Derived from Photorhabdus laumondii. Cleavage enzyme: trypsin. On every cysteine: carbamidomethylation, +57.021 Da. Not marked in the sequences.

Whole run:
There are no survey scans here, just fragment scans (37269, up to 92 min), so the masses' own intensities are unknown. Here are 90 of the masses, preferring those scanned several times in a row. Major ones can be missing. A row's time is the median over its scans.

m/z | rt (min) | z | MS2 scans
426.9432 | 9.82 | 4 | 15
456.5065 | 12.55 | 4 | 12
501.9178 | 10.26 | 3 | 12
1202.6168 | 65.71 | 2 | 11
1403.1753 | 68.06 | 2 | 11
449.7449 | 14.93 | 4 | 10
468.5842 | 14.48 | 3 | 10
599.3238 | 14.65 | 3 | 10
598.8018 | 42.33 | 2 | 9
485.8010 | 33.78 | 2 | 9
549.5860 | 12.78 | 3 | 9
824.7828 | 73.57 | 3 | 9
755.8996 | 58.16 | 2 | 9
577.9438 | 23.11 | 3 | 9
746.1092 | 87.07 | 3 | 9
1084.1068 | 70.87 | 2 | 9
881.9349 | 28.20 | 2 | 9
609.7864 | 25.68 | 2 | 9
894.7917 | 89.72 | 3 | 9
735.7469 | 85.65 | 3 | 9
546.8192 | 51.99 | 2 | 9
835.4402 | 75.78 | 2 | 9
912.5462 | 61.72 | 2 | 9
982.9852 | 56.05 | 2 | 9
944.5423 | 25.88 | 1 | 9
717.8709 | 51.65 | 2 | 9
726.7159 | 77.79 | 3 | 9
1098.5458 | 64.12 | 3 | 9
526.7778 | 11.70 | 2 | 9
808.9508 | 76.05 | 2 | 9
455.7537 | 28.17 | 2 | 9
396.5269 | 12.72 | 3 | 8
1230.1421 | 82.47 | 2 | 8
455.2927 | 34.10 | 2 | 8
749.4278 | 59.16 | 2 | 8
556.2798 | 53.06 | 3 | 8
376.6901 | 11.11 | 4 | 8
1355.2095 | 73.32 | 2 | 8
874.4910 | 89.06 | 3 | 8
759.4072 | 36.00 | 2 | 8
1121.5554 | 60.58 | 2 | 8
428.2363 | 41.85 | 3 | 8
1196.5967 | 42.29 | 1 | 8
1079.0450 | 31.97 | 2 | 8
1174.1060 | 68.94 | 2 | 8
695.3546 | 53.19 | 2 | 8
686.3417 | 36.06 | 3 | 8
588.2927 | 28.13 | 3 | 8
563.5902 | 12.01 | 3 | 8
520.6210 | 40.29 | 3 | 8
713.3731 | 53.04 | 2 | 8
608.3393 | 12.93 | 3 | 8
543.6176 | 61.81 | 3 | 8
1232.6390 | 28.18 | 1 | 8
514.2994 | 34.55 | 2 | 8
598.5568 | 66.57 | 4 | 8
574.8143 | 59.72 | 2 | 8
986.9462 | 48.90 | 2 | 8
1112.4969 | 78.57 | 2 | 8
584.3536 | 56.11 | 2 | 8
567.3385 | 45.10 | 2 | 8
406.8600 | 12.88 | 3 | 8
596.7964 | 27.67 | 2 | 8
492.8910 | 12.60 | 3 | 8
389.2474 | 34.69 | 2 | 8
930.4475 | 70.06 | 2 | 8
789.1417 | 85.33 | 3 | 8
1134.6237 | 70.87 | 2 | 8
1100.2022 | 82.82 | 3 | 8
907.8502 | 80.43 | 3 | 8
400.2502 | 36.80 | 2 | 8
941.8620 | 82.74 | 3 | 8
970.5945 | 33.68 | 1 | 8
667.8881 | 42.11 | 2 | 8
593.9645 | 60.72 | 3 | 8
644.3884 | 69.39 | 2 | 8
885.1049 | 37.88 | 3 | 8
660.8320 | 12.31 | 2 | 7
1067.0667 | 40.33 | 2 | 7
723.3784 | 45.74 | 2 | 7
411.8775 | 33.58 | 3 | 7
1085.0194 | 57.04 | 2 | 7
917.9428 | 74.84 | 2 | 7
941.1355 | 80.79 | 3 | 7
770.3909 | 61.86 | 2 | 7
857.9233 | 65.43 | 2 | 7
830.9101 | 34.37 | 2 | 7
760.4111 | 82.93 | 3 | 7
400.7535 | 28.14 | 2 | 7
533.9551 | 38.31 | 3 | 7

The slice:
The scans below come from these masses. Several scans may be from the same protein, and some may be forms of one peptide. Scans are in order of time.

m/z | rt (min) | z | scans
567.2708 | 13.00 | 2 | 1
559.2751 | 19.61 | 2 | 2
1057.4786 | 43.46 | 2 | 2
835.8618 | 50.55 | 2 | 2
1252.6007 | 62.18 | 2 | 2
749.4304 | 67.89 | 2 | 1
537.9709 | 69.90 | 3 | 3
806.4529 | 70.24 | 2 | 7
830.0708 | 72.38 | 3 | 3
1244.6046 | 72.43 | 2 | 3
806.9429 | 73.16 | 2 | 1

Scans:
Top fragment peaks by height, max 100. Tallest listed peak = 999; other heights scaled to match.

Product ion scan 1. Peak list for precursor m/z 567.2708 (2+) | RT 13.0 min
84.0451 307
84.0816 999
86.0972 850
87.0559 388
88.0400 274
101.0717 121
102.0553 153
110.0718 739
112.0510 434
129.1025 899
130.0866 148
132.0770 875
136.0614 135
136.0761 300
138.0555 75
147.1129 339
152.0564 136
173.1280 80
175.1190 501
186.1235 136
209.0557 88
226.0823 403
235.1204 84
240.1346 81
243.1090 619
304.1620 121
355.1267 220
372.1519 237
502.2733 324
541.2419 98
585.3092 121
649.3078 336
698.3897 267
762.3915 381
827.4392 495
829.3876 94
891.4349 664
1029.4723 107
Best match: NQELM[Oxidation]NNVR
Est. probability: 99%
Other contenders: none
Ions assigned:
86.0972 → imm(L/I)
891.4349 → y(7)
243.1090 → b(2)
175.1190 → y(1)
827.4392 → y(7)-CH4SO
226.0823 → b(2)-NH3
87.0559 → a(1)
762.3915 → y(6)
649.3078 → y(5)
502.2733 → y(4)
84.0451 → imm(E-H2O)
698.3897 → y(6)-CH4SO
372.1519 → b(3)
355.1267 → b(3)-NH3
102.0553 → imm(E)
585.3092 → y(5)-CH4SO
101.0717 → imm(Q)

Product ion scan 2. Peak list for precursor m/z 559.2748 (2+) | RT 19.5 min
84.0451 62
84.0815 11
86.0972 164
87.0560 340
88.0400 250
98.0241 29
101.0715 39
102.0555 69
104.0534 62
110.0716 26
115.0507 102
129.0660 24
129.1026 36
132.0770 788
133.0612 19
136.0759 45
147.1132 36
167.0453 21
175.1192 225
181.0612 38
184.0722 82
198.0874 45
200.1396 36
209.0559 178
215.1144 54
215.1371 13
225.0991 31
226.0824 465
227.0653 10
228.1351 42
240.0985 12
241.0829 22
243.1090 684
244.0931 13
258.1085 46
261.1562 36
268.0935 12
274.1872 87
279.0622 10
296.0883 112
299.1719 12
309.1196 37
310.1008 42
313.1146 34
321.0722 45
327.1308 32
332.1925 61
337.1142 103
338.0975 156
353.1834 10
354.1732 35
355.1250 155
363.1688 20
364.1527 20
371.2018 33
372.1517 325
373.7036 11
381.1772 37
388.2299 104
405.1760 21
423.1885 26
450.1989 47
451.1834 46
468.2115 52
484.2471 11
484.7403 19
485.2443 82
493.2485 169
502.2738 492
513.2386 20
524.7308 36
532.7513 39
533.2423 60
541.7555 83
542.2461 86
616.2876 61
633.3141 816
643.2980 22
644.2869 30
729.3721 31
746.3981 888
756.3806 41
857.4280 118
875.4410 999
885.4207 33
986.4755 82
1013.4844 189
Against scan 1, the neutral mass is about 15.99 Da lighter. The peaks in common include that scan's b(2), b(3), y(1) and y(4). Moved by the same mass: that scan's y(5) to 633.3141, y(6) to 746.3981, y(7) to 875.4410.
Best match: NQELMNNVR
Est. probability: 99%
Other contenders: none
Ions assigned:
875.4410 → y(7)
746.3981 → y(6)
633.3141 → y(5)
243.1090 → b(2)
502.2738 → y(4)
226.0824 → b(2)-NH3
87.0560 → a(1)
372.1517 → b(3)
175.1192 → y(1)
493.2485 → y(8)-H2O^2
86.0972 → imm(L/I)
355.1250 → b(3)-NH3
857.4280 → y(7)-H2O
388.2299 → y(3)
274.1872 → y(2)
986.4755 → y(8)-NH3
102.0555 → imm(E)
84.0451 → imm(E-H2O)
104.0534 → imm(M)
215.1144 → a(2)
468.2115 → b(4)-NH3
258.1085 → int(QE)
101.0715 → imm(Q)
371.2018 → y(3)-NH3
729.3721 → y(6)-NH3
225.0991 → b(2)-H2O
240.0985 → int(QE-H2O)
373.7036 → y(6)^2

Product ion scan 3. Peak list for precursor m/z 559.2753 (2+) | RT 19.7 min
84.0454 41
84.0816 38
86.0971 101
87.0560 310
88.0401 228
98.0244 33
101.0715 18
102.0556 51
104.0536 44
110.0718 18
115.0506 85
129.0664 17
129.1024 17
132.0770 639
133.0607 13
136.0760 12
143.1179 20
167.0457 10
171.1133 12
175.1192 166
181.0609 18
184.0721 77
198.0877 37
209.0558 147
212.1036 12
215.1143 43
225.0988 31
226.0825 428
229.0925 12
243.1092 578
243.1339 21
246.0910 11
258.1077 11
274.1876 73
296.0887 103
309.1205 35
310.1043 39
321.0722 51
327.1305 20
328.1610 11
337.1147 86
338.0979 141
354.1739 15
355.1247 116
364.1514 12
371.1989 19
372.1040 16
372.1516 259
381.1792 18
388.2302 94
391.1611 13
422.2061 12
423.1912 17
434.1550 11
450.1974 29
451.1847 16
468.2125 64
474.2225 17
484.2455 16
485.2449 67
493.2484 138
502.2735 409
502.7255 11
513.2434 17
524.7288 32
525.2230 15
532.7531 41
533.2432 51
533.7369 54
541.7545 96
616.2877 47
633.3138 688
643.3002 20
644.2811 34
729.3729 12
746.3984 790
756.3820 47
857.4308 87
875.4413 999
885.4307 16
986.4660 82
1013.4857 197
Same precursor as scan 2 and at about the same time. Recurring here: that scan's b(3), y(1), y(2), y(3), y(4), y(5), y(6) and y(7).
Best match: NQELMNNVR
Est. probability: 99%
Other contenders: none
Ions assigned:
875.4413 → y(7)
746.3984 → y(6)
633.3138 → y(5)
243.1092 → b(2)
226.0825 → b(2)-NH3
502.2735 → y(4)
87.0560 → a(1)
372.1516 → b(3)
175.1192 → y(1)
493.2484 → y(8)-H2O^2
355.1247 → b(3)-NH3
86.0971 → imm(L/I)
388.2302 → y(3)
857.4308 → y(7)-H2O
986.4660 → y(8)-NH3
274.1876 → y(2)
468.2125 → b(4)-NH3
102.0556 → imm(E)
104.0536 → imm(M)
215.1143 → a(2)
84.0454 → imm(E-H2O)
225.0988 → b(2)-H2O
243.1339 → int(EL)
371.1989 → int(QEL)
101.0715 → imm(Q)
229.0925 → int(NN)
729.3729 → y(6)-NH3
258.1077 → int(QE)
328.1610 → int(NNV)
246.0910 → int(MN)

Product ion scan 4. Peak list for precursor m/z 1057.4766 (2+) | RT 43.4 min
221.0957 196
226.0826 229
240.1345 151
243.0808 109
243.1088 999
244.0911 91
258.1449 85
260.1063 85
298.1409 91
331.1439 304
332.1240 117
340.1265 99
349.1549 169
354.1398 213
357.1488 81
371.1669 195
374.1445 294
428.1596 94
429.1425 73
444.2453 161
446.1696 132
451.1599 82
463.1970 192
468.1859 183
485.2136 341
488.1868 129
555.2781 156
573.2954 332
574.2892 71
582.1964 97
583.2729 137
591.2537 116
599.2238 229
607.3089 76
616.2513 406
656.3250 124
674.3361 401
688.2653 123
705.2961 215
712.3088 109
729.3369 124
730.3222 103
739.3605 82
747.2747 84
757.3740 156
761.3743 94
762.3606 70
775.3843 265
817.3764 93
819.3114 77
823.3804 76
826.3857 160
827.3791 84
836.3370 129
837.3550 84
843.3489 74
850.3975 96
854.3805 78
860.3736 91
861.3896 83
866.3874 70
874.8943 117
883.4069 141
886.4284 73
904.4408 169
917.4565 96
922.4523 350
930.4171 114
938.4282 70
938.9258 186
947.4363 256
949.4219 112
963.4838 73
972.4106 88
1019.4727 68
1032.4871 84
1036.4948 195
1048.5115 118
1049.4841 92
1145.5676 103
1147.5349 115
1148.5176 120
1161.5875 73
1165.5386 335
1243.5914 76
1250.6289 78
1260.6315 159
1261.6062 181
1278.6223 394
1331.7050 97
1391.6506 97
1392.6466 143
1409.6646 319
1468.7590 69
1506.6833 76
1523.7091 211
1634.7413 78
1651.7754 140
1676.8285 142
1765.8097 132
Best match: VSEKETTFNELMNQNQMA
Est. probability: 99%
Other contenders: none
Ions assigned:
243.1088 → int(NQ)
674.3361 → b(6)
1278.6223 → b(11)
922.4523 → b(8)
485.2136 → int(NQNQ)
1165.5386 → b(10)
1409.6646 → b(12)
331.1439 → y(3)-H2O
374.1445 → int(MNQ)
775.3843 → b(7)
947.4363 → b(16)^2
226.0826 → int(NE-H2O)
705.2961 → y(6)
1523.7091 → b(13)
221.0957 → y(2)
1036.4948 → b(9)
371.1669 → int(QNQ)
463.1970 → y(4)
938.9258 → b(16)-NH3^2
1261.6062 → b(11)-NH3
904.4408 → b(8)-H2O
349.1549 → y(3)
444.2453 → b(4)
826.3857 → b(14)^2
555.2781 → b(5)-H2O
757.3740 → b(7)-H2O
240.1345 → int(EK-H2O)
1392.6466 → b(12)-NH3
883.4069 → b(15)^2
1651.7754 → b(14)
583.2729 → b(10)^2
446.1696 → y(4)-NH3
1765.8097 → b(15)
836.3370 → y(7)
488.1868 → int(MNQN)
656.3250 → b(6)-H2O
1148.5176 → b(10)-NH3
874.8943 → b(15)-NH3^2
332.1240 → y(3)-NH3
591.2537 → y(5)
1147.5349 → b(10)-H2O
949.4219 → y(8)
1391.6506 → b(12)-H2O
817.3764 → b(14)-H2O^2
298.1409 → b(3)-H2O
244.0911 → int(NE)
258.1449 → int(EK)
260.1063 → int(QM)
357.1488 → int(NQN)
1250.6289 → a(11)
1634.7413 → b(14)-NH3
819.3114 → y(7)-NH3
1506.6833 → b(13)-NH3
938.4282 → b(16)-H2O^2
762.3606 → b(13)^2
1019.4727 → b(9)-NH3

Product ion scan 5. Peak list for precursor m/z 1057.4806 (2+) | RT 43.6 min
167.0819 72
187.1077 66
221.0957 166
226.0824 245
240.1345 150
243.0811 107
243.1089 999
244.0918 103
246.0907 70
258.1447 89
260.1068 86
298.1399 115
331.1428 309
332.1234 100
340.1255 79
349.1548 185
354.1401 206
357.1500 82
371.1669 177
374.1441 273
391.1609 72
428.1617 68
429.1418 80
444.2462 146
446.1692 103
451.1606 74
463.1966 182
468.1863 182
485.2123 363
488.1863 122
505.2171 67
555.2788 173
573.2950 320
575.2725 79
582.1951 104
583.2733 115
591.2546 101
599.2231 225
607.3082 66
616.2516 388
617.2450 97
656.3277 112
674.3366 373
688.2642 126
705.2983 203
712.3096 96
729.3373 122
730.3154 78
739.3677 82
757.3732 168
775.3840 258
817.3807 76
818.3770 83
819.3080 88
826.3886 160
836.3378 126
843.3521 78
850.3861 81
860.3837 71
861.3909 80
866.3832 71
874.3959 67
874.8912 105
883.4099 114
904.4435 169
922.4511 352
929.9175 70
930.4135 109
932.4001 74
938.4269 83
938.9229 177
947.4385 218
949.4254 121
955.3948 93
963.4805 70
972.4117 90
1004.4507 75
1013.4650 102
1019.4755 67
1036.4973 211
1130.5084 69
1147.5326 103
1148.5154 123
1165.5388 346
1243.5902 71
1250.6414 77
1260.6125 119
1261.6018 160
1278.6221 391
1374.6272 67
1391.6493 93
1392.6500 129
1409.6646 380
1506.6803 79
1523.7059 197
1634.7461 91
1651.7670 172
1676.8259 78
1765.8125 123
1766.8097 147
The same precursor as scan 4 and at about the same time. Shared peaks include scan 4's b(16)^2, y(2), y(3), y(4), y(5), y(6), y(7) and y(8).
Best match: VSEKETTFNELMNQNQMA
Est. probability: 99%
Other contenders: none
Ions assigned:
243.1089 → int(NQ)
1278.6221 → b(11)
1409.6646 → b(12)
674.3366 → b(6)
485.2123 → int(NQNQ)
922.4511 → b(8)
1165.5388 → b(10)
331.1428 → y(3)-H2O
374.1441 → int(MNQ)
775.3840 → b(7)
226.0824 → int(NE-H2O)
947.4385 → b(16)^2
1036.4973 → b(9)
705.2983 → y(6)
1523.7059 → b(13)
349.1548 → y(3)
463.1966 → y(4)
371.1669 → int(QNQ)
938.9229 → b(16)-NH3^2
555.2788 → b(5)-H2O
1651.7670 → b(14)
904.4435 → b(8)-H2O
757.3732 → b(7)-H2O
221.0957 → y(2)
1261.6018 → b(11)-NH3
826.3886 → b(14)^2
240.1345 → int(EK-H2O)
1766.8097 → b(15) isotope
444.2462 → b(4)
1392.6500 → b(12)-NH3
836.3378 → y(7)
1148.5154 → b(10)-NH3
1765.8125 → b(15)
488.1863 → int(MNQN)
949.4254 → y(8)
1260.6125 → b(11)-H2O
298.1399 → b(3)-H2O
583.2733 → b(10)^2
883.4099 → b(15)^2
656.3277 → b(6)-H2O
874.8912 → b(15)-NH3^2
244.0918 → int(NE)
446.1692 → y(4)-NH3
1147.5326 → b(10)-H2O
591.2546 → y(5)
1391.6493 → b(12)-H2O
1634.7461 → b(14)-NH3
258.1447 → int(EK)
819.3080 → y(7)-NH3
260.1068 → int(QM)
938.4269 → b(16)-H2O^2
357.1500 → int(NQN)
1506.6803 → b(13)-NH3
1250.6414 → a(11)
817.3807 → b(14)-H2O^2
1004.4507 → b(17)-NH3^2
932.4001 → y(8)-NH3
391.1609 → int(FNE)
246.0907 → int(MN)
874.3959 → b(15)-H2O^2
1019.4755 → b(9)-NH3
187.1077 → b(2)

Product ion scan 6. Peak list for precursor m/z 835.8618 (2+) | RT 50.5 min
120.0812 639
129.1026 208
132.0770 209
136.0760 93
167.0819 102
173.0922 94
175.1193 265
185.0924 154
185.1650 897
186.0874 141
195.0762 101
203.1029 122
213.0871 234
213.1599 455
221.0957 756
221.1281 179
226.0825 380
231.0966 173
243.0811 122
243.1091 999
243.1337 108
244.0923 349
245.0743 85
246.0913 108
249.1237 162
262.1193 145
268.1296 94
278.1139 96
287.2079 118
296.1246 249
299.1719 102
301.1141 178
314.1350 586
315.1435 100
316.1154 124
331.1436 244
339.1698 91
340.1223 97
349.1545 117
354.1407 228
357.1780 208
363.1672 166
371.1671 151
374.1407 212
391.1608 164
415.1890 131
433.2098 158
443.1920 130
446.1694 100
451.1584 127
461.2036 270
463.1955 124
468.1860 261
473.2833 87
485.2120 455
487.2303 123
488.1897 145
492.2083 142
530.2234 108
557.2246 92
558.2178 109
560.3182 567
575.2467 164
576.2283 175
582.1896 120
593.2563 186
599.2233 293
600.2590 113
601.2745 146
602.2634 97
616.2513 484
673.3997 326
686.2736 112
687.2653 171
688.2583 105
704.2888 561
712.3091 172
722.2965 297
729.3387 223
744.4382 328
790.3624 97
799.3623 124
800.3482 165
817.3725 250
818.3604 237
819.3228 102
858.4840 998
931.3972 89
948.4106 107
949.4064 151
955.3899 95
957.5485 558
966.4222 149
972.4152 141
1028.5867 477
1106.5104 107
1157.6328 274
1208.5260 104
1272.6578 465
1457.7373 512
Compared with scan 4, the neutral mass is about 443.23 Da lighter. The peaks in common include that scan's y(2), y(3) and y(4). Moved by the same mass: that scan's b(9) to 593.2563 (b(5) here), b(10) to 722.2965 (b(6) here), b(12) to 966.4222 (b(8) here), b(14) to 1208.5260 (b(10) here).
Best match: ETTFNELMNQNQMA
Est. probability: 99%
Other contenders: none
Ions assigned:
221.0957 → y(2)
120.0812 → imm(F)
314.1350 → b(3)-H2O
704.2888 → b(6)-H2O
485.2120 → int(NQNQ)
722.2965 → b(6)
461.2036 → b(4)-H2O
817.3725 → b(7)-H2O
331.1436 → y(3)-H2O
818.3604 → b(7)-NH3
213.0871 → b(2)-H2O
357.1780 → int(NEL)
593.2563 → b(5)
576.2283 → b(5)-NH3
231.0966 → b(2)
363.1672 → int(TFN)
391.1608 → int(FNE)
575.2467 → b(5)-H2O
371.1671 → int(QNQ)
966.4222 → b(8)
488.1897 → int(MNQN)
492.2083 → int(TFNE)
463.1955 → y(4)
487.2303 → int(LMNQ)
203.1029 → a(2)
349.1545 → y(3)
948.4106 → b(8)-H2O
1208.5260 → b(10)
819.3228 → y(7)-NH3
446.1694 → y(4)-NH3
315.1435 → b(3)-H2O isotope
339.1698 → int(NEL-H2O)
Likely co-fragmented peptide: VIGQDEAVNAISNAIR [z=2] - y(1) 175.1193, b(2) 213.1599, y(4) 473.2833, y(5) 560.3182, y(6) 673.3997, y(7) 744.4382, y(8) 858.4840, y(9) 957.5485, y(10) 1028.5867, y(11) 1157.6328, y(12) 1272.6578, y(14) 1457.7373

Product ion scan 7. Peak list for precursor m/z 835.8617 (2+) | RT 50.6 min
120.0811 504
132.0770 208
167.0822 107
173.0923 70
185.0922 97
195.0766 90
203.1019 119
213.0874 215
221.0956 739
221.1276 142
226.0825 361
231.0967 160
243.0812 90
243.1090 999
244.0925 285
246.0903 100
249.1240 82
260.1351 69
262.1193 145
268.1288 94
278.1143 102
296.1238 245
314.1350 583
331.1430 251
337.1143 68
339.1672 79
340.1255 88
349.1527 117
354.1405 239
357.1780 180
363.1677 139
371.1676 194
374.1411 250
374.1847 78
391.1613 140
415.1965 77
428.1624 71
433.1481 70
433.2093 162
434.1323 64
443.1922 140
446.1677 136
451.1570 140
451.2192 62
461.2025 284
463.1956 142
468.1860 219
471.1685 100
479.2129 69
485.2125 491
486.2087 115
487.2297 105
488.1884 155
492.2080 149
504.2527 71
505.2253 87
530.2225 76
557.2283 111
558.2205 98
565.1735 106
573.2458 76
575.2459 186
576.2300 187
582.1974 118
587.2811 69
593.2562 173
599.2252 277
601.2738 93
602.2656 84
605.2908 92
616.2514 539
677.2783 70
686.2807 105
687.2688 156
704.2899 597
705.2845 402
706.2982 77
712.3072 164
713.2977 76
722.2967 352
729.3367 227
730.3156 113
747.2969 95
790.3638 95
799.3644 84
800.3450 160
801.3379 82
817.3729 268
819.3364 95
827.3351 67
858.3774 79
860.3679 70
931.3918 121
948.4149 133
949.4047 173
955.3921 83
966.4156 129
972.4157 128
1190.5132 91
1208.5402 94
Same precursor as scan 6 and at about the same time. Recurring here: scan 6's b(2), b(5), b(6), b(8), b(10), y(2), y(3) and y(4).
Best match: ETTFNELMNQNQMA
Est. probability: 99%
Other contenders: none
Ions assigned:
221.0956 → y(2)
704.2899 → b(6)-H2O
314.1350 → b(3)-H2O
120.0811 → imm(F)
485.2125 → int(NQNQ)
705.2845 → y(6)
722.2967 → b(6)
461.2025 → b(4)-H2O
817.3729 → b(7)-H2O
331.1430 → y(3)-H2O
213.0874 → b(2)-H2O
371.1676 → int(QNQ)
576.2300 → b(5)-NH3
575.2459 → b(5)-H2O
357.1780 → int(NEL)
593.2562 → b(5)
949.4047 → y(8)
231.0967 → b(2)
488.1884 → int(MNQN)
492.2080 → int(TFNE)
463.1956 → y(4)
391.1613 → int(FNE)
363.1677 → int(TFN)
446.1677 → y(4)-NH3
948.4149 → b(8)-H2O
966.4156 → b(8)
203.1019 → a(2)
349.1527 → y(3)
486.2087 → int(NQNQ) isotope
487.2297 → int(LMNQ)
1208.5402 → b(10)
1190.5132 → b(10)-H2O
339.1672 → int(NEL-H2O)
706.2982 → y(6) isotope
479.2129 → b(4)
827.3351 → p-NH3^2
451.2192 → a(4)

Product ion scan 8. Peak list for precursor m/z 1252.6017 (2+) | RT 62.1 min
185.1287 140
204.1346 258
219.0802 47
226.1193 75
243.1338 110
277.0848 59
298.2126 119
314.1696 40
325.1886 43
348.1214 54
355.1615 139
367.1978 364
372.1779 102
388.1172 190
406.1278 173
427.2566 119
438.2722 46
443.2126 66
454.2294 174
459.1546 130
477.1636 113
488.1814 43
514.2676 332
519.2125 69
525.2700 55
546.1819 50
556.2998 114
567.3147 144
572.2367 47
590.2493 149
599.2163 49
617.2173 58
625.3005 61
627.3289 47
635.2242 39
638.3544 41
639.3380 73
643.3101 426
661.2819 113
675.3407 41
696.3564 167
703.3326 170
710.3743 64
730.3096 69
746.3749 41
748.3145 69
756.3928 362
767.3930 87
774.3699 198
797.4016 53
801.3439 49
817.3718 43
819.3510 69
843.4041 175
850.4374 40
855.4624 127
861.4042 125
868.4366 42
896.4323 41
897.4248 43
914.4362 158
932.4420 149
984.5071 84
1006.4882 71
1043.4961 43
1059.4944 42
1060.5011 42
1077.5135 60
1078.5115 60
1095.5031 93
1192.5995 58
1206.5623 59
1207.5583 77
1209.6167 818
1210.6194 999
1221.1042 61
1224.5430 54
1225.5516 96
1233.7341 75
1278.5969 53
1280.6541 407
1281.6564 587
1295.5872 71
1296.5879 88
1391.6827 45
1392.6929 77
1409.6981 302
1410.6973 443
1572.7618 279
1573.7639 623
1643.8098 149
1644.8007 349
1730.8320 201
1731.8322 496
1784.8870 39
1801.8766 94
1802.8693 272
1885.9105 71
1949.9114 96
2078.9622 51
Best match: ALIEEM[Oxidation]ASAYEAPQEVIEFYGK
Est. probability: 99%
Other contenders: none
Ions assigned:
1210.6194 → y(10) isotope
1209.6167 → y(10)
1281.6564 → y(11) isotope
1410.6973 → y(12) isotope
643.3101 → y(5)
1280.6541 → y(11)
367.1978 → y(3)
756.3928 → y(6)
514.2676 → y(4)
1409.6981 → y(12)
1572.7618 → y(13)
204.1346 → y(2)
1730.8320 → y(15)
774.3699 → b(7)
388.1172 → int(EEM[Oxidation]-H2O)
454.2294 → int(PQEV)
406.1278 → int(EEM[Oxidation])
703.3326 → b(6)
696.3564 → int(PQEVIE)
914.4362 → b(9)-H2O
932.4420 → b(9)
1643.8098 → y(14)
567.3147 → int(PQEVI)
185.1287 → b(2)
355.1615 → int(PQE)
855.4624 → y(7)
861.4042 → b(8)
298.2126 → b(3)
427.2566 → b(4)
556.2998 → b(5)
477.1636 → int(EEM[Oxidation]A)
243.1338 → int(IE)
372.1779 → int(IEE)
1801.8766 → y(16)
1095.5031 → b(10)
1296.5879 → b(12) isotope
984.5071 → y(8)
226.1193 → int(PQ)
639.3380 → b(6)-CH4SO
1295.5872 → b(12)
519.2125 → int(IEEM[Oxidation])
710.3743 → b(7)-CH4SO
625.3005 → y(5)-H2O
277.0848 → int(EM[Oxidation])
1192.5995 → y(10)-NH3
1224.5430 → b(11)
348.1214 → int(EM[Oxidation]A)
797.4016 → b(8)-CH4SO
219.0802 → int(M[Oxidation]A)
1391.6827 → y(12)-H2O
868.4366 → b(9)-CH4SO
675.3407 → a(6)
746.3749 → a(7)

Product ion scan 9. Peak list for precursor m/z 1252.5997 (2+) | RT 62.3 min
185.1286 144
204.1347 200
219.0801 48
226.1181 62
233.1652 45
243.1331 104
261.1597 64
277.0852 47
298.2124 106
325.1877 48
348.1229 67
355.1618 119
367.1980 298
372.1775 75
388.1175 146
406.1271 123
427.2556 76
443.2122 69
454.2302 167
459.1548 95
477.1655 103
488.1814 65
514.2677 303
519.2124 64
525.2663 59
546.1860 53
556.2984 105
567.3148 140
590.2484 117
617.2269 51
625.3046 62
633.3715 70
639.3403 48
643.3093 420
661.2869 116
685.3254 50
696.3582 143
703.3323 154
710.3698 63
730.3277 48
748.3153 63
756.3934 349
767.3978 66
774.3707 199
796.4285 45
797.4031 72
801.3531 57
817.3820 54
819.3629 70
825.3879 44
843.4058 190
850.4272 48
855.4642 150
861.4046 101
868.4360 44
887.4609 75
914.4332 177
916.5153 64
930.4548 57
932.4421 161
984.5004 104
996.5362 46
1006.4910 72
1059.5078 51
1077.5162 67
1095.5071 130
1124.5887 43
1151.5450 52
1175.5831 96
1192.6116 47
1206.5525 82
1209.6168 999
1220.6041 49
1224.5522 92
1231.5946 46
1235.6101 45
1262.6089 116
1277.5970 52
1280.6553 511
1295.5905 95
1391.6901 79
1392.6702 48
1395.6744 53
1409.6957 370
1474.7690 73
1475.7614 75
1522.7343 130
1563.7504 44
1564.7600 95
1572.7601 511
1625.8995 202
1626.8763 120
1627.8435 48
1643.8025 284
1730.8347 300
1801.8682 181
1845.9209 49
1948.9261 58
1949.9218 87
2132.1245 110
The same precursor as scan 8 and at about the same time. The peaks in common include scan 8's y(8), y(10), y(11), y(12), y(13), y(14), y(15) and y(16).
Best match: ALIEEM[Oxidation]ASAYEAPQEVIEFYGK
Est. probability: 99%
Other contenders: none
Ions assigned:
1209.6168 → y(10)
1280.6553 → y(11)
1572.7601 → y(13)
643.3093 → y(5)
1409.6957 → y(12)
756.3934 → y(6)
514.2677 → y(4)
1730.8347 → y(15)
367.1980 → y(3)
1643.8025 → y(14)
204.1347 → y(2)
774.3707 → b(7)
1801.8682 → y(16)
914.4332 → b(9)-H2O
454.2302 → int(PQEV)
932.4421 → b(9)
703.3323 → b(6)
855.4642 → y(7)
388.1175 → int(EEM[Oxidation]-H2O)
185.1286 → b(2)
696.3582 → int(PQEVIE)
567.3148 → int(PQEVI)
1095.5071 → b(10)
406.1271 → int(EEM[Oxidation])
355.1618 → int(PQE)
298.2124 → b(3)
556.2984 → b(5)
984.5004 → y(8)
243.1331 → int(IE)
477.1655 → int(EEM[Oxidation]A)
861.4046 → b(8)
1295.5905 → b(12)
1224.5522 → b(11)
1391.6901 → y(12)-H2O
427.2556 → b(4)
372.1775 → int(IEE)
797.4031 → b(8)-CH4SO
348.1229 → int(EM[Oxidation]A)
519.2124 → int(IEEM[Oxidation])
710.3698 → b(7)-CH4SO
625.3046 → y(5)-H2O
226.1181 → int(PQ)
1151.5450 → y(20)-H2O^2
685.3254 → b(6)-H2O
1220.6041 → p-CH4SO^2
639.3403 → b(6)-CH4SO
219.0801 → int(M[Oxidation]A)
1392.6702 → y(12)-H2O isotope
277.0852 → int(EM[Oxidation])
1231.5946 → b(12)-CH4SO
868.4360 → b(9)-CH4SO

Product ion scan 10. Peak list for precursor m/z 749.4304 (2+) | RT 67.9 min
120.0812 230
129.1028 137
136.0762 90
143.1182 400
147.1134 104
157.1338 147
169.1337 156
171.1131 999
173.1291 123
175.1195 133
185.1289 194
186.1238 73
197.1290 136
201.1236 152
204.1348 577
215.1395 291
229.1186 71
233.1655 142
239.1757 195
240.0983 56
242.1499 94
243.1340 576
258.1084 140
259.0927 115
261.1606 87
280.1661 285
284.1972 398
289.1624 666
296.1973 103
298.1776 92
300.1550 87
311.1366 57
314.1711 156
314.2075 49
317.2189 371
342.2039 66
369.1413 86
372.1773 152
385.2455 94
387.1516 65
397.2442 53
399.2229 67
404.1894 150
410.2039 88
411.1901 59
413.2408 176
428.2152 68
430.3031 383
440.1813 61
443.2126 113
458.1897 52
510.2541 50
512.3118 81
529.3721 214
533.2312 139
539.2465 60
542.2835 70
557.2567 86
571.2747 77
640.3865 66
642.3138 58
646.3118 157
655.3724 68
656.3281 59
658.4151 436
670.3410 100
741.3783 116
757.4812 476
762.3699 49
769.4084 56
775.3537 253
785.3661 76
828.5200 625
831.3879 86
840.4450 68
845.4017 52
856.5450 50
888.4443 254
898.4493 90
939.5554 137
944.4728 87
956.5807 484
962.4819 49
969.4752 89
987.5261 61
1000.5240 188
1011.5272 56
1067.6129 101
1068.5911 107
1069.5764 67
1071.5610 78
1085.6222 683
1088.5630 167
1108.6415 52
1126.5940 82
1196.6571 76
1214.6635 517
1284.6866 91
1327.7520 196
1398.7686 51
Best match: VALEEQAVEVLLGK
Est. probability: 99%
Other contenders: none
Ions assigned:
171.1131 → b(2)
1085.6222 → y(10)
828.5200 → y(8)
204.1348 → y(2)
243.1340 → int(LE)
1214.6635 → y(11)
956.5807 → y(9)
757.4812 → y(7)
658.4151 → y(6)
143.1182 → a(2)
284.1972 → b(3)
430.3031 → y(4)
317.2189 → y(3)
215.1395 → int(LE-CO)
529.3721 → y(5)
1327.7520 → y(12)
185.1289 → int(AL)
413.2408 → b(4)
314.1711 → int(ALE)
372.1773 → int(LEE)
201.1236 → int(VE-CO)
157.1338 → int(AL-CO)
258.1084 → int(EQ)
939.5554 → y(9)-NH3
129.1028 → y(1)-H2O
741.3783 → b(7)
259.0927 → int(EE)
443.2126 → int(ALEE)
147.1134 → y(1)
1067.6129 → y(10)-H2O
670.3410 → b(6)
385.2455 → a(4)
300.1550 → int(AVE)
369.1413 → int(EEQ-H2O)
1196.6571 → y(11)-H2O
186.1238 → y(2)-H2O
229.1186 → int(VE)
542.2835 → b(5)
655.3724 → y(12)-H2O^2
840.4450 → b(8)
428.2152 → int(EQAV)
399.2229 → int(AVEV)
342.2039 → int(EVL)
387.1516 → int(EEQ)
240.0983 → int(EQ-H2O)
458.1897 → int(EEQA)

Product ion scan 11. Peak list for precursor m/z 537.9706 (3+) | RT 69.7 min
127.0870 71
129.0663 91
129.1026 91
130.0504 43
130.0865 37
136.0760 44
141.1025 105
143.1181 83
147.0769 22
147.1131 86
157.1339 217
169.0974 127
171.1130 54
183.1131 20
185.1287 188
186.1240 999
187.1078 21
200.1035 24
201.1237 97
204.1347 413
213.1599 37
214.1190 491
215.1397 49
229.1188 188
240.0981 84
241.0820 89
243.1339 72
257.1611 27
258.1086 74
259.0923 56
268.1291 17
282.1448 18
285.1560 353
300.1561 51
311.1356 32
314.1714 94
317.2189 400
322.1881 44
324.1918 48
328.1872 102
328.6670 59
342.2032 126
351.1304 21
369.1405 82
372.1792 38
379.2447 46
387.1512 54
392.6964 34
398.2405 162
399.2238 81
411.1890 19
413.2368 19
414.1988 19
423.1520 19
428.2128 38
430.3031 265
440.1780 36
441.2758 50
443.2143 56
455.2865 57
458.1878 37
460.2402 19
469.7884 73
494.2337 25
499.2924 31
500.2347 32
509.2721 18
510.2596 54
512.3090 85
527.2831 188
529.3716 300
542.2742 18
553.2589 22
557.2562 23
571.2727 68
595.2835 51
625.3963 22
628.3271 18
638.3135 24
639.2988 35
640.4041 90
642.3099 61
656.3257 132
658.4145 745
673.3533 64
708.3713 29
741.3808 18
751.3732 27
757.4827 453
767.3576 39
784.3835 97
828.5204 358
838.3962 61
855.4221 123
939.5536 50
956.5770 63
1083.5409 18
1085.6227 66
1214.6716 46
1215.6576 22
Relative to scan 10, the neutral mass is about 114.04 Da heavier. Recurring here: scan 10's y(4), y(5), y(6), y(7), y(8), y(9), y(10) and y(11). Shifted by that mass: scan 10's b(2) to 285.1560 (b(3) here), b(3) to 398.2405 (b(4) here), b(4) to 527.2831 (b(5) here), b(5) to 656.3257 (b(6) here), b(6) to 784.3835 (b(7) here).
Best match: NVALEEQAVEVLLGK
Est. probability: 99%
Other contenders: none
Ions assigned:
186.1240 → a(2)
658.4145 → y(6)
214.1190 → b(2)
757.4827 → y(7)
204.1347 → y(2)
317.2189 → y(3)
828.5204 → y(8)
285.1560 → b(3)
529.3716 → y(5)
430.3031 → y(4)
157.1339 → int(AL-CO)
229.1188 → int(VE)
527.2831 → b(5)
185.1287 → int(AL)
398.2405 → b(4)
656.3257 → b(6)
342.2032 → int(EVL)
855.4221 → b(8)
328.1872 → int(VEV)
201.1237 → int(VE-CO)
784.3835 → b(7)
314.1714 → int(ALE)
129.1026 → y(1)-H2O
640.4041 → y(6)-H2O
241.0820 → int(EE-H2O)
147.1131 → y(1)
240.0981 → int(EQ-H2O)
143.1181 → int(VA-CO)
369.1405 → int(EEQ-H2O)
399.2238 → int(AVEV)
258.1086 → int(EQ)
469.7884 → y(9)-H2O^2
243.1339 → int(LE)
1085.6227 → y(10)
956.5770 → y(9)
838.3962 → b(8)-NH3
455.2865 → int(EVLL)
443.2143 → int(ALEE)
259.0923 → int(EE)
510.2596 → b(5)-NH3
171.1130 → int(VA)
387.1512 → int(EEQ)
300.1561 → int(AVE)
939.5536 → y(9)-NH3
441.2758 → int(VEVL)
215.1397 → int(LE-CO)
324.1918 → int(EVL-H2O)
1214.6716 → y(11)
379.2447 → y(7)^2
767.3576 → b(7)-NH3
372.1792 → int(LEE)
428.2128 → int(EQAV)
130.0865 → y(1)-NH3
213.1599 → int(VL)
458.1878 → int(EEQA)
639.2988 → b(6)-NH3
500.2347 → int(LEEQ)
499.2924 → a(5)
257.1611 → a(3)
200.1035 → int(QA)
638.3135 → b(6)-H2O
1215.6576 → y(11) isotope
187.1078 → y(2)-NH3
413.2368 → int(VALE)
282.1448 → int(AVE-H2O)
628.3271 → a(6)
509.2721 → b(5)-H2O
1083.5409 → b(10)
268.1291 → b(3)-NH3

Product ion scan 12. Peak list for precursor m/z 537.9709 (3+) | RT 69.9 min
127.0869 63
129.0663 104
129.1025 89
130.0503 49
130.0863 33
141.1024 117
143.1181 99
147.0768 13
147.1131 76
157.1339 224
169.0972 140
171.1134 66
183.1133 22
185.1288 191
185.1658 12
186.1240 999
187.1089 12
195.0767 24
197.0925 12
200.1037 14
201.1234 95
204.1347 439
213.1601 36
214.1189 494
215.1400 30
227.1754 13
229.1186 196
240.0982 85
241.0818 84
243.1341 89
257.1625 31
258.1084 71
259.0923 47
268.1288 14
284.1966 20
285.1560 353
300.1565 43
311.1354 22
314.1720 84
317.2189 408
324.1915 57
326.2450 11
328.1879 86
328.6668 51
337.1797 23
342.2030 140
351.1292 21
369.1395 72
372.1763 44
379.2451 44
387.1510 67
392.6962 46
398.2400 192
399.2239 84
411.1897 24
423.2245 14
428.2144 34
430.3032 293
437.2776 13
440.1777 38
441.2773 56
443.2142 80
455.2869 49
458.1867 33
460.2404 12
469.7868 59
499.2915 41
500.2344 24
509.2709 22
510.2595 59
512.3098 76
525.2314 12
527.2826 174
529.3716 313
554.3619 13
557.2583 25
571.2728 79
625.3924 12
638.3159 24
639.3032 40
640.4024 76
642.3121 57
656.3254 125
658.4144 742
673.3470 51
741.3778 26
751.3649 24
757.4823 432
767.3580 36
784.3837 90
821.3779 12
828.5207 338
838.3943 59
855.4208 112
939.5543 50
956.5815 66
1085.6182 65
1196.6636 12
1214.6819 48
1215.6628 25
Same precursor as scan 11 and at about the same time. Shared peaks include scan 11's y(4), y(5), y(6), y(7), y(7)^2, y(8), y(9) and y(10).
Best match: NVALEEQAVEVLLGK
Est. probability: 99%
Other contenders: none
Ions assigned:
186.1240 → a(2)
658.4144 → y(6)
214.1189 → b(2)
204.1347 → y(2)
757.4823 → y(7)
317.2189 → y(3)
285.1560 → b(3)
828.5207 → y(8)
529.3716 → y(5)
430.3032 → y(4)
157.1339 → int(AL-CO)
229.1186 → int(VE)
398.2400 → b(4)
185.1288 → int(AL)
527.2826 → b(5)
342.2030 → int(EVL)
656.3254 → b(6)
855.4208 → b(8)
143.1181 → int(VA-CO)
201.1234 → int(VE-CO)
784.3837 → b(7)
243.1341 → int(LE)
129.1025 → y(1)-H2O
328.1879 → int(VEV)
240.0982 → int(EQ-H2O)
314.1720 → int(ALE)
399.2239 → int(AVEV)
241.0818 → int(EE-H2O)
443.2142 → int(ALEE)
147.1131 → y(1)
640.4024 → y(6)-H2O
369.1395 → int(EEQ-H2O)
258.1084 → int(EQ)
387.1510 → int(EEQ)
956.5815 → y(9)
171.1134 → int(VA)
1085.6182 → y(10)
510.2595 → b(5)-NH3
838.3943 → b(8)-NH3
469.7868 → y(9)-H2O^2
324.1915 → int(EVL-H2O)
441.2773 → int(VEVL)
939.5543 → y(9)-NH3
455.2869 → int(EVLL)
259.0923 → int(EE)
379.2451 → y(7)^2
372.1763 → int(LEE)
300.1565 → int(AVE)
499.2915 → a(5)
639.3032 → b(6)-NH3
213.1601 → int(VL)
767.3580 → b(7)-NH3
428.2144 → int(EQAV)
458.1867 → int(EEQA)
130.0863 → y(1)-NH3
257.1625 → a(3)
215.1400 → int(LE-CO)
500.2344 → int(LEEQ)
638.3159 → b(6)-H2O
509.2709 → b(5)-H2O
284.1966 → int(VAL)
268.1288 → b(3)-NH3
200.1037 → int(QA)
227.1754 → int(LL)
185.1658 → int(VL-CO)
187.1089 → y(2)-NH3
197.0925 → b(2)-NH3
1196.6636 → y(11)-H2O
326.2450 → int(VLL)

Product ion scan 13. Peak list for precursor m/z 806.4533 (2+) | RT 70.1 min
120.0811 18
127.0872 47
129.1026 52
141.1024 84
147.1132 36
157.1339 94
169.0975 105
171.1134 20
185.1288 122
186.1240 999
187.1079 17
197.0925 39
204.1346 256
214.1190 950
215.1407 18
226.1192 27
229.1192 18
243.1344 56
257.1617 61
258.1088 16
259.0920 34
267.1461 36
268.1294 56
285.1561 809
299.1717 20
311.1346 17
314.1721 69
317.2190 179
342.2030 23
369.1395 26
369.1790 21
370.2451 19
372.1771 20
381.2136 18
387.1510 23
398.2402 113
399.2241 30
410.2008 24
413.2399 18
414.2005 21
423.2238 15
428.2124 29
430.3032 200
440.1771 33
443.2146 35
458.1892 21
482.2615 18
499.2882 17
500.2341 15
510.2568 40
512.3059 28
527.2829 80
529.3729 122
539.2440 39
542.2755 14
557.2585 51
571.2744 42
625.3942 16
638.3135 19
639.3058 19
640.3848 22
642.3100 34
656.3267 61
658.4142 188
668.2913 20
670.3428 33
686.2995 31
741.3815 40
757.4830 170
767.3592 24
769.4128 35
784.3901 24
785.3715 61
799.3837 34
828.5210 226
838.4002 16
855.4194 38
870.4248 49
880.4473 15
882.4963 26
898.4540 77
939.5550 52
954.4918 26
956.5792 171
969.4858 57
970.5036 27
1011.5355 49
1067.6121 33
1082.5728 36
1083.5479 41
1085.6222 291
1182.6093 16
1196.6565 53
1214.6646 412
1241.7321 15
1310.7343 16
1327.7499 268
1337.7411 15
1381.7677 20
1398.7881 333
Same neutral mass as scan 12, at another charge and at about the same time. The peaks in common include scan 12's y(3), y(4), y(5), y(6), y(7), y(8), y(9) and y(10).
Best match: NVALEEQAVEVLLGK
Est. probability: 99%
Other contenders: none
Ions assigned:
186.1240 → a(2)
214.1190 → b(2)
285.1561 → b(3)
1214.6646 → y(11)
1398.7881 → y(13)
1085.6222 → y(10)
1327.7499 → y(12)
204.1346 → y(2)
828.5210 → y(8)
430.3032 → y(4)
658.4142 → y(6)
317.2190 → y(3)
956.5792 → y(9)
757.4830 → y(7)
529.3729 → y(5)
185.1288 → int(AL)
398.2402 → b(4)
157.1339 → int(AL-CO)
527.2829 → b(5)
314.1721 → int(ALE)
656.3267 → b(6)
257.1617 → a(3)
243.1344 → int(LE)
268.1294 → b(3)-NH3
1196.6565 → y(11)-H2O
939.5550 → y(9)-NH3
129.1026 → y(1)-H2O
510.2568 → b(5)-NH3
197.0925 → b(2)-NH3
855.4194 → b(8)
147.1132 → y(1)
267.1461 → b(3)-H2O
443.2146 → int(ALEE)
259.0920 → int(EE)
1067.6121 → y(10)-H2O
399.2241 → int(AVEV)
428.2124 → int(EQAV)
954.4918 → b(9)
369.1395 → int(EEQ-H2O)
784.3901 → b(7)
767.3592 → b(7)-NH3
342.2030 → int(EVL)
387.1510 → int(EEQ)
458.1892 → int(EEQA)
1381.7677 → y(13)-NH3
171.1134 → int(VA)
299.1717 → int(QAV)
372.1771 → int(LEE)
639.3058 → b(6)-NH3
638.3135 → b(6)-H2O
370.2451 → a(4)
229.1192 → int(VE)
215.1407 → int(LE-CO)
413.2399 → int(VALE)
381.2136 → b(4)-NH3
187.1079 → y(2)-NH3
499.2882 → a(5)
1182.6093 → b(11)
258.1088 → int(EQ)
1310.7343 → y(12)-NH3
838.4002 → b(8)-NH3
500.2341 → int(LEEQ)

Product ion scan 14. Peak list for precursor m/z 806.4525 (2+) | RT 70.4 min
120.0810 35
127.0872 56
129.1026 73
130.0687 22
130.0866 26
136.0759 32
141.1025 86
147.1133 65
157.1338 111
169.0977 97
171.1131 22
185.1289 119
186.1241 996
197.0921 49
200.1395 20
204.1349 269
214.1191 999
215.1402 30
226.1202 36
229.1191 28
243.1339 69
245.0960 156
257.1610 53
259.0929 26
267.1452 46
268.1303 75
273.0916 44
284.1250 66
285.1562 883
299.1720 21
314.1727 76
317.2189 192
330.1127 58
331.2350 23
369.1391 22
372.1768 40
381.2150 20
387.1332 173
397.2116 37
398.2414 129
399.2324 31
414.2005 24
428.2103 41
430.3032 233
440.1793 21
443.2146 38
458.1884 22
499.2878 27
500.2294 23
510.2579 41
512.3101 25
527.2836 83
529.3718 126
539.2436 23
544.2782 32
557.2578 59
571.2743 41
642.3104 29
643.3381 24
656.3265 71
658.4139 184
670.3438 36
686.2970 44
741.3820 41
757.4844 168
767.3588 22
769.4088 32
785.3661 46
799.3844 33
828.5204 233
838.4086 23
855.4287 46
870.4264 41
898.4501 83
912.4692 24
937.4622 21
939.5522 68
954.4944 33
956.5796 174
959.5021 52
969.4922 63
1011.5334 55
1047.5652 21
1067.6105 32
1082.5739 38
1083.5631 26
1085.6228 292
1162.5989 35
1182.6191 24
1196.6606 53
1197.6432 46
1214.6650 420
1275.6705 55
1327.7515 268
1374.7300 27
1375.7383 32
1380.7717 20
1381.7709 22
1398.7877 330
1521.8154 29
Same neutral mass as scan 12, at another charge. Shared peaks include that scan's y(3), y(4), y(5), y(6), y(7), y(8), y(9) and y(10).
Best match: NVALEEQAVEVLLGK
Est. probability: 99%
Other contenders: none
Ions assigned:
214.1191 → b(2)
186.1241 → a(2)
285.1562 → b(3)
1214.6650 → y(11)
1398.7877 → y(13)
1085.6228 → y(10)
204.1349 → y(2)
1327.7515 → y(12)
430.3032 → y(4)
828.5204 → y(8)
317.2189 → y(3)
658.4139 → y(6)
956.5796 → y(9)
757.4844 → y(7)
398.2414 → b(4)
529.3718 → y(5)
185.1289 → int(AL)
157.1338 → int(AL-CO)
527.2836 → b(5)
314.1727 → int(ALE)
268.1303 → b(3)-NH3
129.1026 → y(1)-H2O
656.3265 → b(6)
243.1339 → int(LE)
939.5522 → y(9)-NH3
147.1133 → y(1)
1196.6606 → y(11)-H2O
257.1610 → a(3)
197.0921 → b(2)-NH3
855.4287 → b(8)
1197.6432 → y(11)-NH3
267.1452 → b(3)-H2O
510.2579 → b(5)-NH3
428.2103 → int(EQAV)
372.1768 → int(LEE)
443.2146 → int(ALEE)
954.4944 → b(9)
1067.6105 → y(10)-H2O
215.1402 → int(LE-CO)
229.1191 → int(VE)
499.2878 → a(5)
130.0866 → y(1)-NH3
259.0929 → int(EE)
500.2294 → int(LEEQ)
171.1131 → int(VA)
1381.7709 → y(13)-NH3
458.1884 → int(EEQA)
767.3588 → b(7)-NH3
937.4622 → b(9)-NH3
299.1720 → int(QAV)
1380.7717 → y(13)-H2O
381.2150 → b(4)-NH3

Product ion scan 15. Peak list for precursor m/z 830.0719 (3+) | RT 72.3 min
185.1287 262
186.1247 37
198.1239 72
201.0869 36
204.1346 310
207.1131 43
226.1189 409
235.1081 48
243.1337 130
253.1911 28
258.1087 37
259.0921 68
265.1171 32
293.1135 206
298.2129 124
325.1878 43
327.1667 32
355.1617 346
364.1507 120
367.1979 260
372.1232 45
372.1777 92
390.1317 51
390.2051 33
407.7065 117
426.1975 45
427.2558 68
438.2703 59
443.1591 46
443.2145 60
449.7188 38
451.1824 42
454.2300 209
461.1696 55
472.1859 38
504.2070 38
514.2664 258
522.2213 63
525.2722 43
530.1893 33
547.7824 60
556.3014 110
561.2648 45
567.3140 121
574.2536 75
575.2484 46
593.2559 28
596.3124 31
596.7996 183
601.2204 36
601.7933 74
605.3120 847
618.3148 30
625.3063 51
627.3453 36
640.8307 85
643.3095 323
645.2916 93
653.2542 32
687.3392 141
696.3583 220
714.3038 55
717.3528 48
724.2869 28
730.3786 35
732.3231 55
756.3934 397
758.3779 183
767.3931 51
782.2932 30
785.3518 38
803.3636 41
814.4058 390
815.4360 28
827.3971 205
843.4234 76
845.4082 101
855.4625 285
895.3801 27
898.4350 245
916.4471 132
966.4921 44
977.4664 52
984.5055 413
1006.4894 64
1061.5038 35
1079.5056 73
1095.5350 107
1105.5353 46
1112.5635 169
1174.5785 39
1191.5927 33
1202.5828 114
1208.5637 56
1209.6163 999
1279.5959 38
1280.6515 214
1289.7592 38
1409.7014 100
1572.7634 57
Relative to scan 9, the neutral mass is about 15.99 Da lighter. Recurring here: that scan's y(5), y(6), y(7), y(8), y(10), y(11), y(12) and y(13). Shifted by that mass: that scan's b(6) to 687.3392, b(7) to 758.3779, b(8) to 845.4082, b(9) to 916.4471, b(10) to 1079.5056.
Best match: ALIEEMASAYEAPQEVIEFYGK
Est. probability: 99%
Other contenders: none
Ions assigned:
1209.6163 → y(10)
605.3120 → y(10)^2
984.5055 → y(8)
226.1189 → int(PQ)
756.3934 → y(6)
355.1617 → int(PQE)
643.3095 → y(5)
204.1346 → y(2)
855.4625 → y(7)
185.1287 → b(2)
367.1979 → y(3)
514.2664 → y(4)
898.4350 → b(9)-H2O
696.3583 → int(PQEVIE)
1280.6515 → y(11)
454.2300 → int(PQEV)
293.1135 → int(YE)
827.3971 → b(8)-H2O
596.7996 → y(10)-NH3^2
758.3779 → b(7)
1112.5635 → y(9)
687.3392 → b(6)
916.4471 → b(9)
243.1337 → int(IE)
298.2129 → b(3)
567.3140 → int(PQEVI)
364.1507 → int(AYE)
556.3014 → b(5)
1095.5350 → y(9)-NH3
845.4082 → b(8)
1409.7014 → y(12)
372.1777 → int(IEE)
640.8307 → y(11)^2
1079.5056 → b(10)
198.1239 → int(PQ-CO)
427.2558 → b(4)
259.0921 → int(EE)
547.7824 → y(9)-H2O^2
1572.7634 → y(13)
461.1696 → int(EEMA)
390.1317 → int(EEM)
235.1081 → int(AY)
426.1975 → int(EAPQ)
372.1232 → int(EEM-H2O)
966.4921 → y(8)-H2O
207.1131 → int(AY-CO)
451.1824 → int(SAYE)
1279.5959 → b(12)
258.1087 → int(QE)
186.1247 → y(2)-H2O
201.0869 → int(EA)
1061.5038 → b(10)-H2O
730.3786 → a(7)
390.2051 → int(IEF)
265.1171 → int(YE-CO)
596.3124 → y(10)-H2O^2

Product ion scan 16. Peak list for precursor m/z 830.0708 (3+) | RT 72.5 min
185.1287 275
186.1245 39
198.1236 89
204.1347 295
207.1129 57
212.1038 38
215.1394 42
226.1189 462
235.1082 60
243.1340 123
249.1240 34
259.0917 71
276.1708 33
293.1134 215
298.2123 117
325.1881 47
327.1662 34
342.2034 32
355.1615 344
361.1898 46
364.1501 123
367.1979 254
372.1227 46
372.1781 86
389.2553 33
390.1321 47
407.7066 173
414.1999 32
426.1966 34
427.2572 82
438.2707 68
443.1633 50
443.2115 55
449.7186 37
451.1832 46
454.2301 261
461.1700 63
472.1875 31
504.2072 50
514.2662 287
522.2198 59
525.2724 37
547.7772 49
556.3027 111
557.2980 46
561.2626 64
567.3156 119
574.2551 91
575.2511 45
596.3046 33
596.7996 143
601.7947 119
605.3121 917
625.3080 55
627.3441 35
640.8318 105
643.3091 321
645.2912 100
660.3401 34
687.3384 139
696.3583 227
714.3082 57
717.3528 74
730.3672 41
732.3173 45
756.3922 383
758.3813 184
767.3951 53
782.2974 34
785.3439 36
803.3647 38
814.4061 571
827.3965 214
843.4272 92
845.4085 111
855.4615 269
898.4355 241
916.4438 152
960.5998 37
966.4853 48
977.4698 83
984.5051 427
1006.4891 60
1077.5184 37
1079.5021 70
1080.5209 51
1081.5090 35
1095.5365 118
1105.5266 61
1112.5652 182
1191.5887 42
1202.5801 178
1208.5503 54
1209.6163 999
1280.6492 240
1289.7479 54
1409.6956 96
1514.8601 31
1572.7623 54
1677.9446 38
Same precursor as scan 15 and at about the same time. The peaks in common include that scan's y(8), y(9), y(10), y(10)^2, y(11), y(11)^2, y(12) and y(13).
Best match: ALIEEMASAYEAPQEVIEFYGK
Est. probability: 99%
Other contenders: none
Ions assigned:
1209.6163 → y(10)
605.3121 → y(10)^2
226.1189 → int(PQ)
984.5051 → y(8)
756.3922 → y(6)
355.1615 → int(PQE)
643.3091 → y(5)
204.1347 → y(2)
514.2662 → y(4)
185.1287 → b(2)
855.4615 → y(7)
454.2301 → int(PQEV)
367.1979 → y(3)
898.4355 → b(9)-H2O
1280.6492 → y(11)
696.3583 → int(PQEVIE)
293.1134 → int(YE)
827.3965 → b(8)-H2O
758.3813 → b(7)
1112.5652 → y(9)
916.4438 → b(9)
596.7996 → y(10)-NH3^2
687.3384 → b(6)
364.1501 → int(AYE)
243.1340 → int(IE)
567.3156 → int(PQEVI)
1095.5365 → y(9)-NH3
298.2123 → b(3)
556.3027 → b(5)
845.4085 → b(8)
640.8318 → y(11)^2
1409.6956 → y(12)
198.1236 → int(PQ-CO)
372.1781 → int(IEE)
427.2572 → b(4)
259.0917 → int(EE)
1079.5021 → b(10)
461.1700 → int(EEMA)
235.1082 → int(AY)
207.1129 → int(AY-CO)
1208.5503 → b(11)
1572.7623 → y(13)
1080.5209 → b(10) isotope
547.7772 → y(9)-H2O^2
966.4853 → y(8)-H2O
390.1321 → int(EEM)
557.2980 → b(5) isotope
372.1227 → int(EEM-H2O)
451.1832 → int(SAYE)
215.1394 → int(IE-CO)
186.1245 → y(2)-H2O
1081.5090 → b(10) 2nd isotope
426.1966 → int(EAPQ)
249.1240 → y(4)-NH3^2
596.3046 → y(10)-H2O^2
342.2034 → int(EVI)

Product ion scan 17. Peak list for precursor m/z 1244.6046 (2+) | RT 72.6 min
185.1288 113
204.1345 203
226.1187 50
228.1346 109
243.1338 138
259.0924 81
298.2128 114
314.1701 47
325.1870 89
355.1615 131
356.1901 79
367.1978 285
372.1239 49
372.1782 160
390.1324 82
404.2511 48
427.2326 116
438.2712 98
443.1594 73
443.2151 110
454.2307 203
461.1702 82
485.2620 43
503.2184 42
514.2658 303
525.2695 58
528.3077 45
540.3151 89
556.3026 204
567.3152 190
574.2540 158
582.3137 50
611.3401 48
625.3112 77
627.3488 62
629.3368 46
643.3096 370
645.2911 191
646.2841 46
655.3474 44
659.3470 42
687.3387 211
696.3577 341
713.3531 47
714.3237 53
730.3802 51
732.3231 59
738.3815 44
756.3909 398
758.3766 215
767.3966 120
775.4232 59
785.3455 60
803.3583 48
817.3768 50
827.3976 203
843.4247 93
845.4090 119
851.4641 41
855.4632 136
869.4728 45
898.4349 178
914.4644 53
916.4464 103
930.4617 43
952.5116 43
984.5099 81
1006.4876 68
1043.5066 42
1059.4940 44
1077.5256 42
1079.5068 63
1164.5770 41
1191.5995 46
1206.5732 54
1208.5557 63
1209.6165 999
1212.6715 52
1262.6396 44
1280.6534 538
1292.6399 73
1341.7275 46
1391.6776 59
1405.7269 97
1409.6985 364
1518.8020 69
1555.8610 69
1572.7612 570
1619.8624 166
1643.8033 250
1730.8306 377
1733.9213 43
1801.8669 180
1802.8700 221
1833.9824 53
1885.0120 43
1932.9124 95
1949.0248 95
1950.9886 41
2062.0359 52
Same neutral mass as scan 15, in a different charge state and at about the same time. The peaks in common include that scan's y(5), y(6), y(7), y(8), y(10), y(11), y(12) and y(13).
Best match: ALIEEMASAYEAPQEVIEFYGK
Est. probability: 99%
Other contenders: none
Ions assigned:
1209.6165 → y(10)
1572.7612 → y(13)
1280.6534 → y(11)
756.3909 → y(6)
1730.8306 → y(15)
643.3096 → y(5)
1409.6985 → y(12)
696.3577 → int(PQEVIE)
514.2658 → y(4)
367.1978 → y(3)
1643.8033 → y(14)
1802.8700 → y(16) isotope
758.3766 → b(7)
687.3387 → b(6)
556.3026 → b(5)
827.3976 → b(8)-H2O
204.1345 → y(2)
454.2307 → int(PQEV)
567.3152 → int(PQEVI)
1801.8669 → y(16)
898.4349 → b(9)-H2O
372.1782 → int(IEE)
243.1338 → int(IE)
855.4632 → y(7)
355.1615 → int(PQE)
845.4090 → b(8)
298.2128 → b(3)
185.1288 → b(2)
916.4464 → b(9)
1932.9124 → y(17)
390.1324 → int(EEM)
461.1702 → int(EEMA)
259.0924 → int(EE)
984.5099 → y(8)
1208.5557 → b(11)
1079.5068 → b(10)
1391.6776 → y(12)-H2O
730.3802 → a(7)
226.1187 → int(PQ)
372.1239 → int(EEM-H2O)
1191.5995 → y(10)-H2O
528.3077 → a(5)
1262.6396 → y(11)-H2O
738.3815 → y(6)-H2O
485.2620 → int(LIEE)
659.3470 → a(6)
503.2184 → int(IEEM)

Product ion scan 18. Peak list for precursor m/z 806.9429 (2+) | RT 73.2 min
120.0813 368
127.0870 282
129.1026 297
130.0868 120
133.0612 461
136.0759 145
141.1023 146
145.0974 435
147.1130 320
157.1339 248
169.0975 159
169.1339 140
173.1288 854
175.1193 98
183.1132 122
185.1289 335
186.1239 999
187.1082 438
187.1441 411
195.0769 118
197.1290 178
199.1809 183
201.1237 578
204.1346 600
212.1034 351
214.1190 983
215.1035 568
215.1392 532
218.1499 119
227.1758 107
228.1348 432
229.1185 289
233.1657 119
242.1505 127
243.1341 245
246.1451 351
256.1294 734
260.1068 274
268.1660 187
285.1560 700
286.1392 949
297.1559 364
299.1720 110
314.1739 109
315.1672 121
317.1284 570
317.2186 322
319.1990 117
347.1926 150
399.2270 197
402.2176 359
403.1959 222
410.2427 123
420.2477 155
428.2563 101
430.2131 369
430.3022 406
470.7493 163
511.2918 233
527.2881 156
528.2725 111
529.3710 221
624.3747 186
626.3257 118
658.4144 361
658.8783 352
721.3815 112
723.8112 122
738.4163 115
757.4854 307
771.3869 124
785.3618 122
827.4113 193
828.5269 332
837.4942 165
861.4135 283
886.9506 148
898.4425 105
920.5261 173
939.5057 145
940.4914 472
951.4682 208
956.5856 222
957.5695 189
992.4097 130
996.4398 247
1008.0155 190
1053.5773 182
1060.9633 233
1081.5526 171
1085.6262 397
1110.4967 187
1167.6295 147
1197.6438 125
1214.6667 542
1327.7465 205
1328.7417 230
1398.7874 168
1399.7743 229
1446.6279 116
Compared with scan 13, this peptide measures about 0.98 Da heavier. Recurring here: that scan's y(6), y(7), y(8), y(9), y(10), y(11), y(12) and y(13). Moved by the same mass: that scan's b(2) to 215.1035, b(3) to 286.1392, b(4) to 399.2270, b(5) to 528.2725, b(7) to 785.3618.
Best match: N[Deamidated]VALEEQAVEVLLGK
Est. probability: 98%
Other contenders: none
Ions assigned:
186.1239 → y(2)-H2O
286.1392 → b(3)
204.1346 → y(2)
215.1035 → b(2)
1214.6667 → y(11)
187.1082 → a(2)
430.3022 → y(4)
1085.6262 → y(10)
658.4144 → y(6)
828.5269 → y(8)
317.2186 → y(3)
147.1130 → y(1)
757.4854 → y(7)
129.1026 → y(1)-H2O
1328.7417 → y(12) isotope
1399.7743 → y(13) isotope
956.5856 → y(9)
529.3710 → y(5)
1327.7465 → y(12)
399.2270 → b(4)
1398.7874 → y(13)
1197.6438 → y(11)-NH3
785.3618 → b(7)
130.0868 → y(1)-NH3
528.2725 → b(5)
299.1720 → int(QAV)
314.1739 → int(ALE)

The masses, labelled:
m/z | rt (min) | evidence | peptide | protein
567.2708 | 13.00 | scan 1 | NQELM[Oxidation]NNVR | tig
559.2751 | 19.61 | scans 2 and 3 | NQELMNNVR | tig
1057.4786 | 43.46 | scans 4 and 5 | VSEKETTFNELMNQNQMA | tig
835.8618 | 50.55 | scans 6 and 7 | ETTFNELMNQNQMA | tig
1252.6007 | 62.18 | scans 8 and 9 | ALIEEM[Oxidation]ASAYEAPQEVIEFYGK | tig
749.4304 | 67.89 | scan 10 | VALEEQAVEVLLGK | tig
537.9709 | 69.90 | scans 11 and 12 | NVALEEQAVEVLLGK | tig
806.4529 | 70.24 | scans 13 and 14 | NVALEEQAVEVLLGK | tig
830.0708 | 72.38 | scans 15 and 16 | ALIEEMASAYEAPQEVIEFYGK | tig
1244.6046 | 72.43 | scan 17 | ALIEEMASAYEAPQEVIEFYGK | tig
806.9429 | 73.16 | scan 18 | N[Deamidated]VALEEQAVEVLLGK | tig

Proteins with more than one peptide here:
- Scans 1, 2, 3, 4, 5, 6, 7, 8, 9, 10, 11, 12, 13, 14, 15, 16, 17 and 18: 6 peptides of Trigger factor (tig, Q7N0L2). These scans cover residues 369-414 and 417-434 of its 434 residues.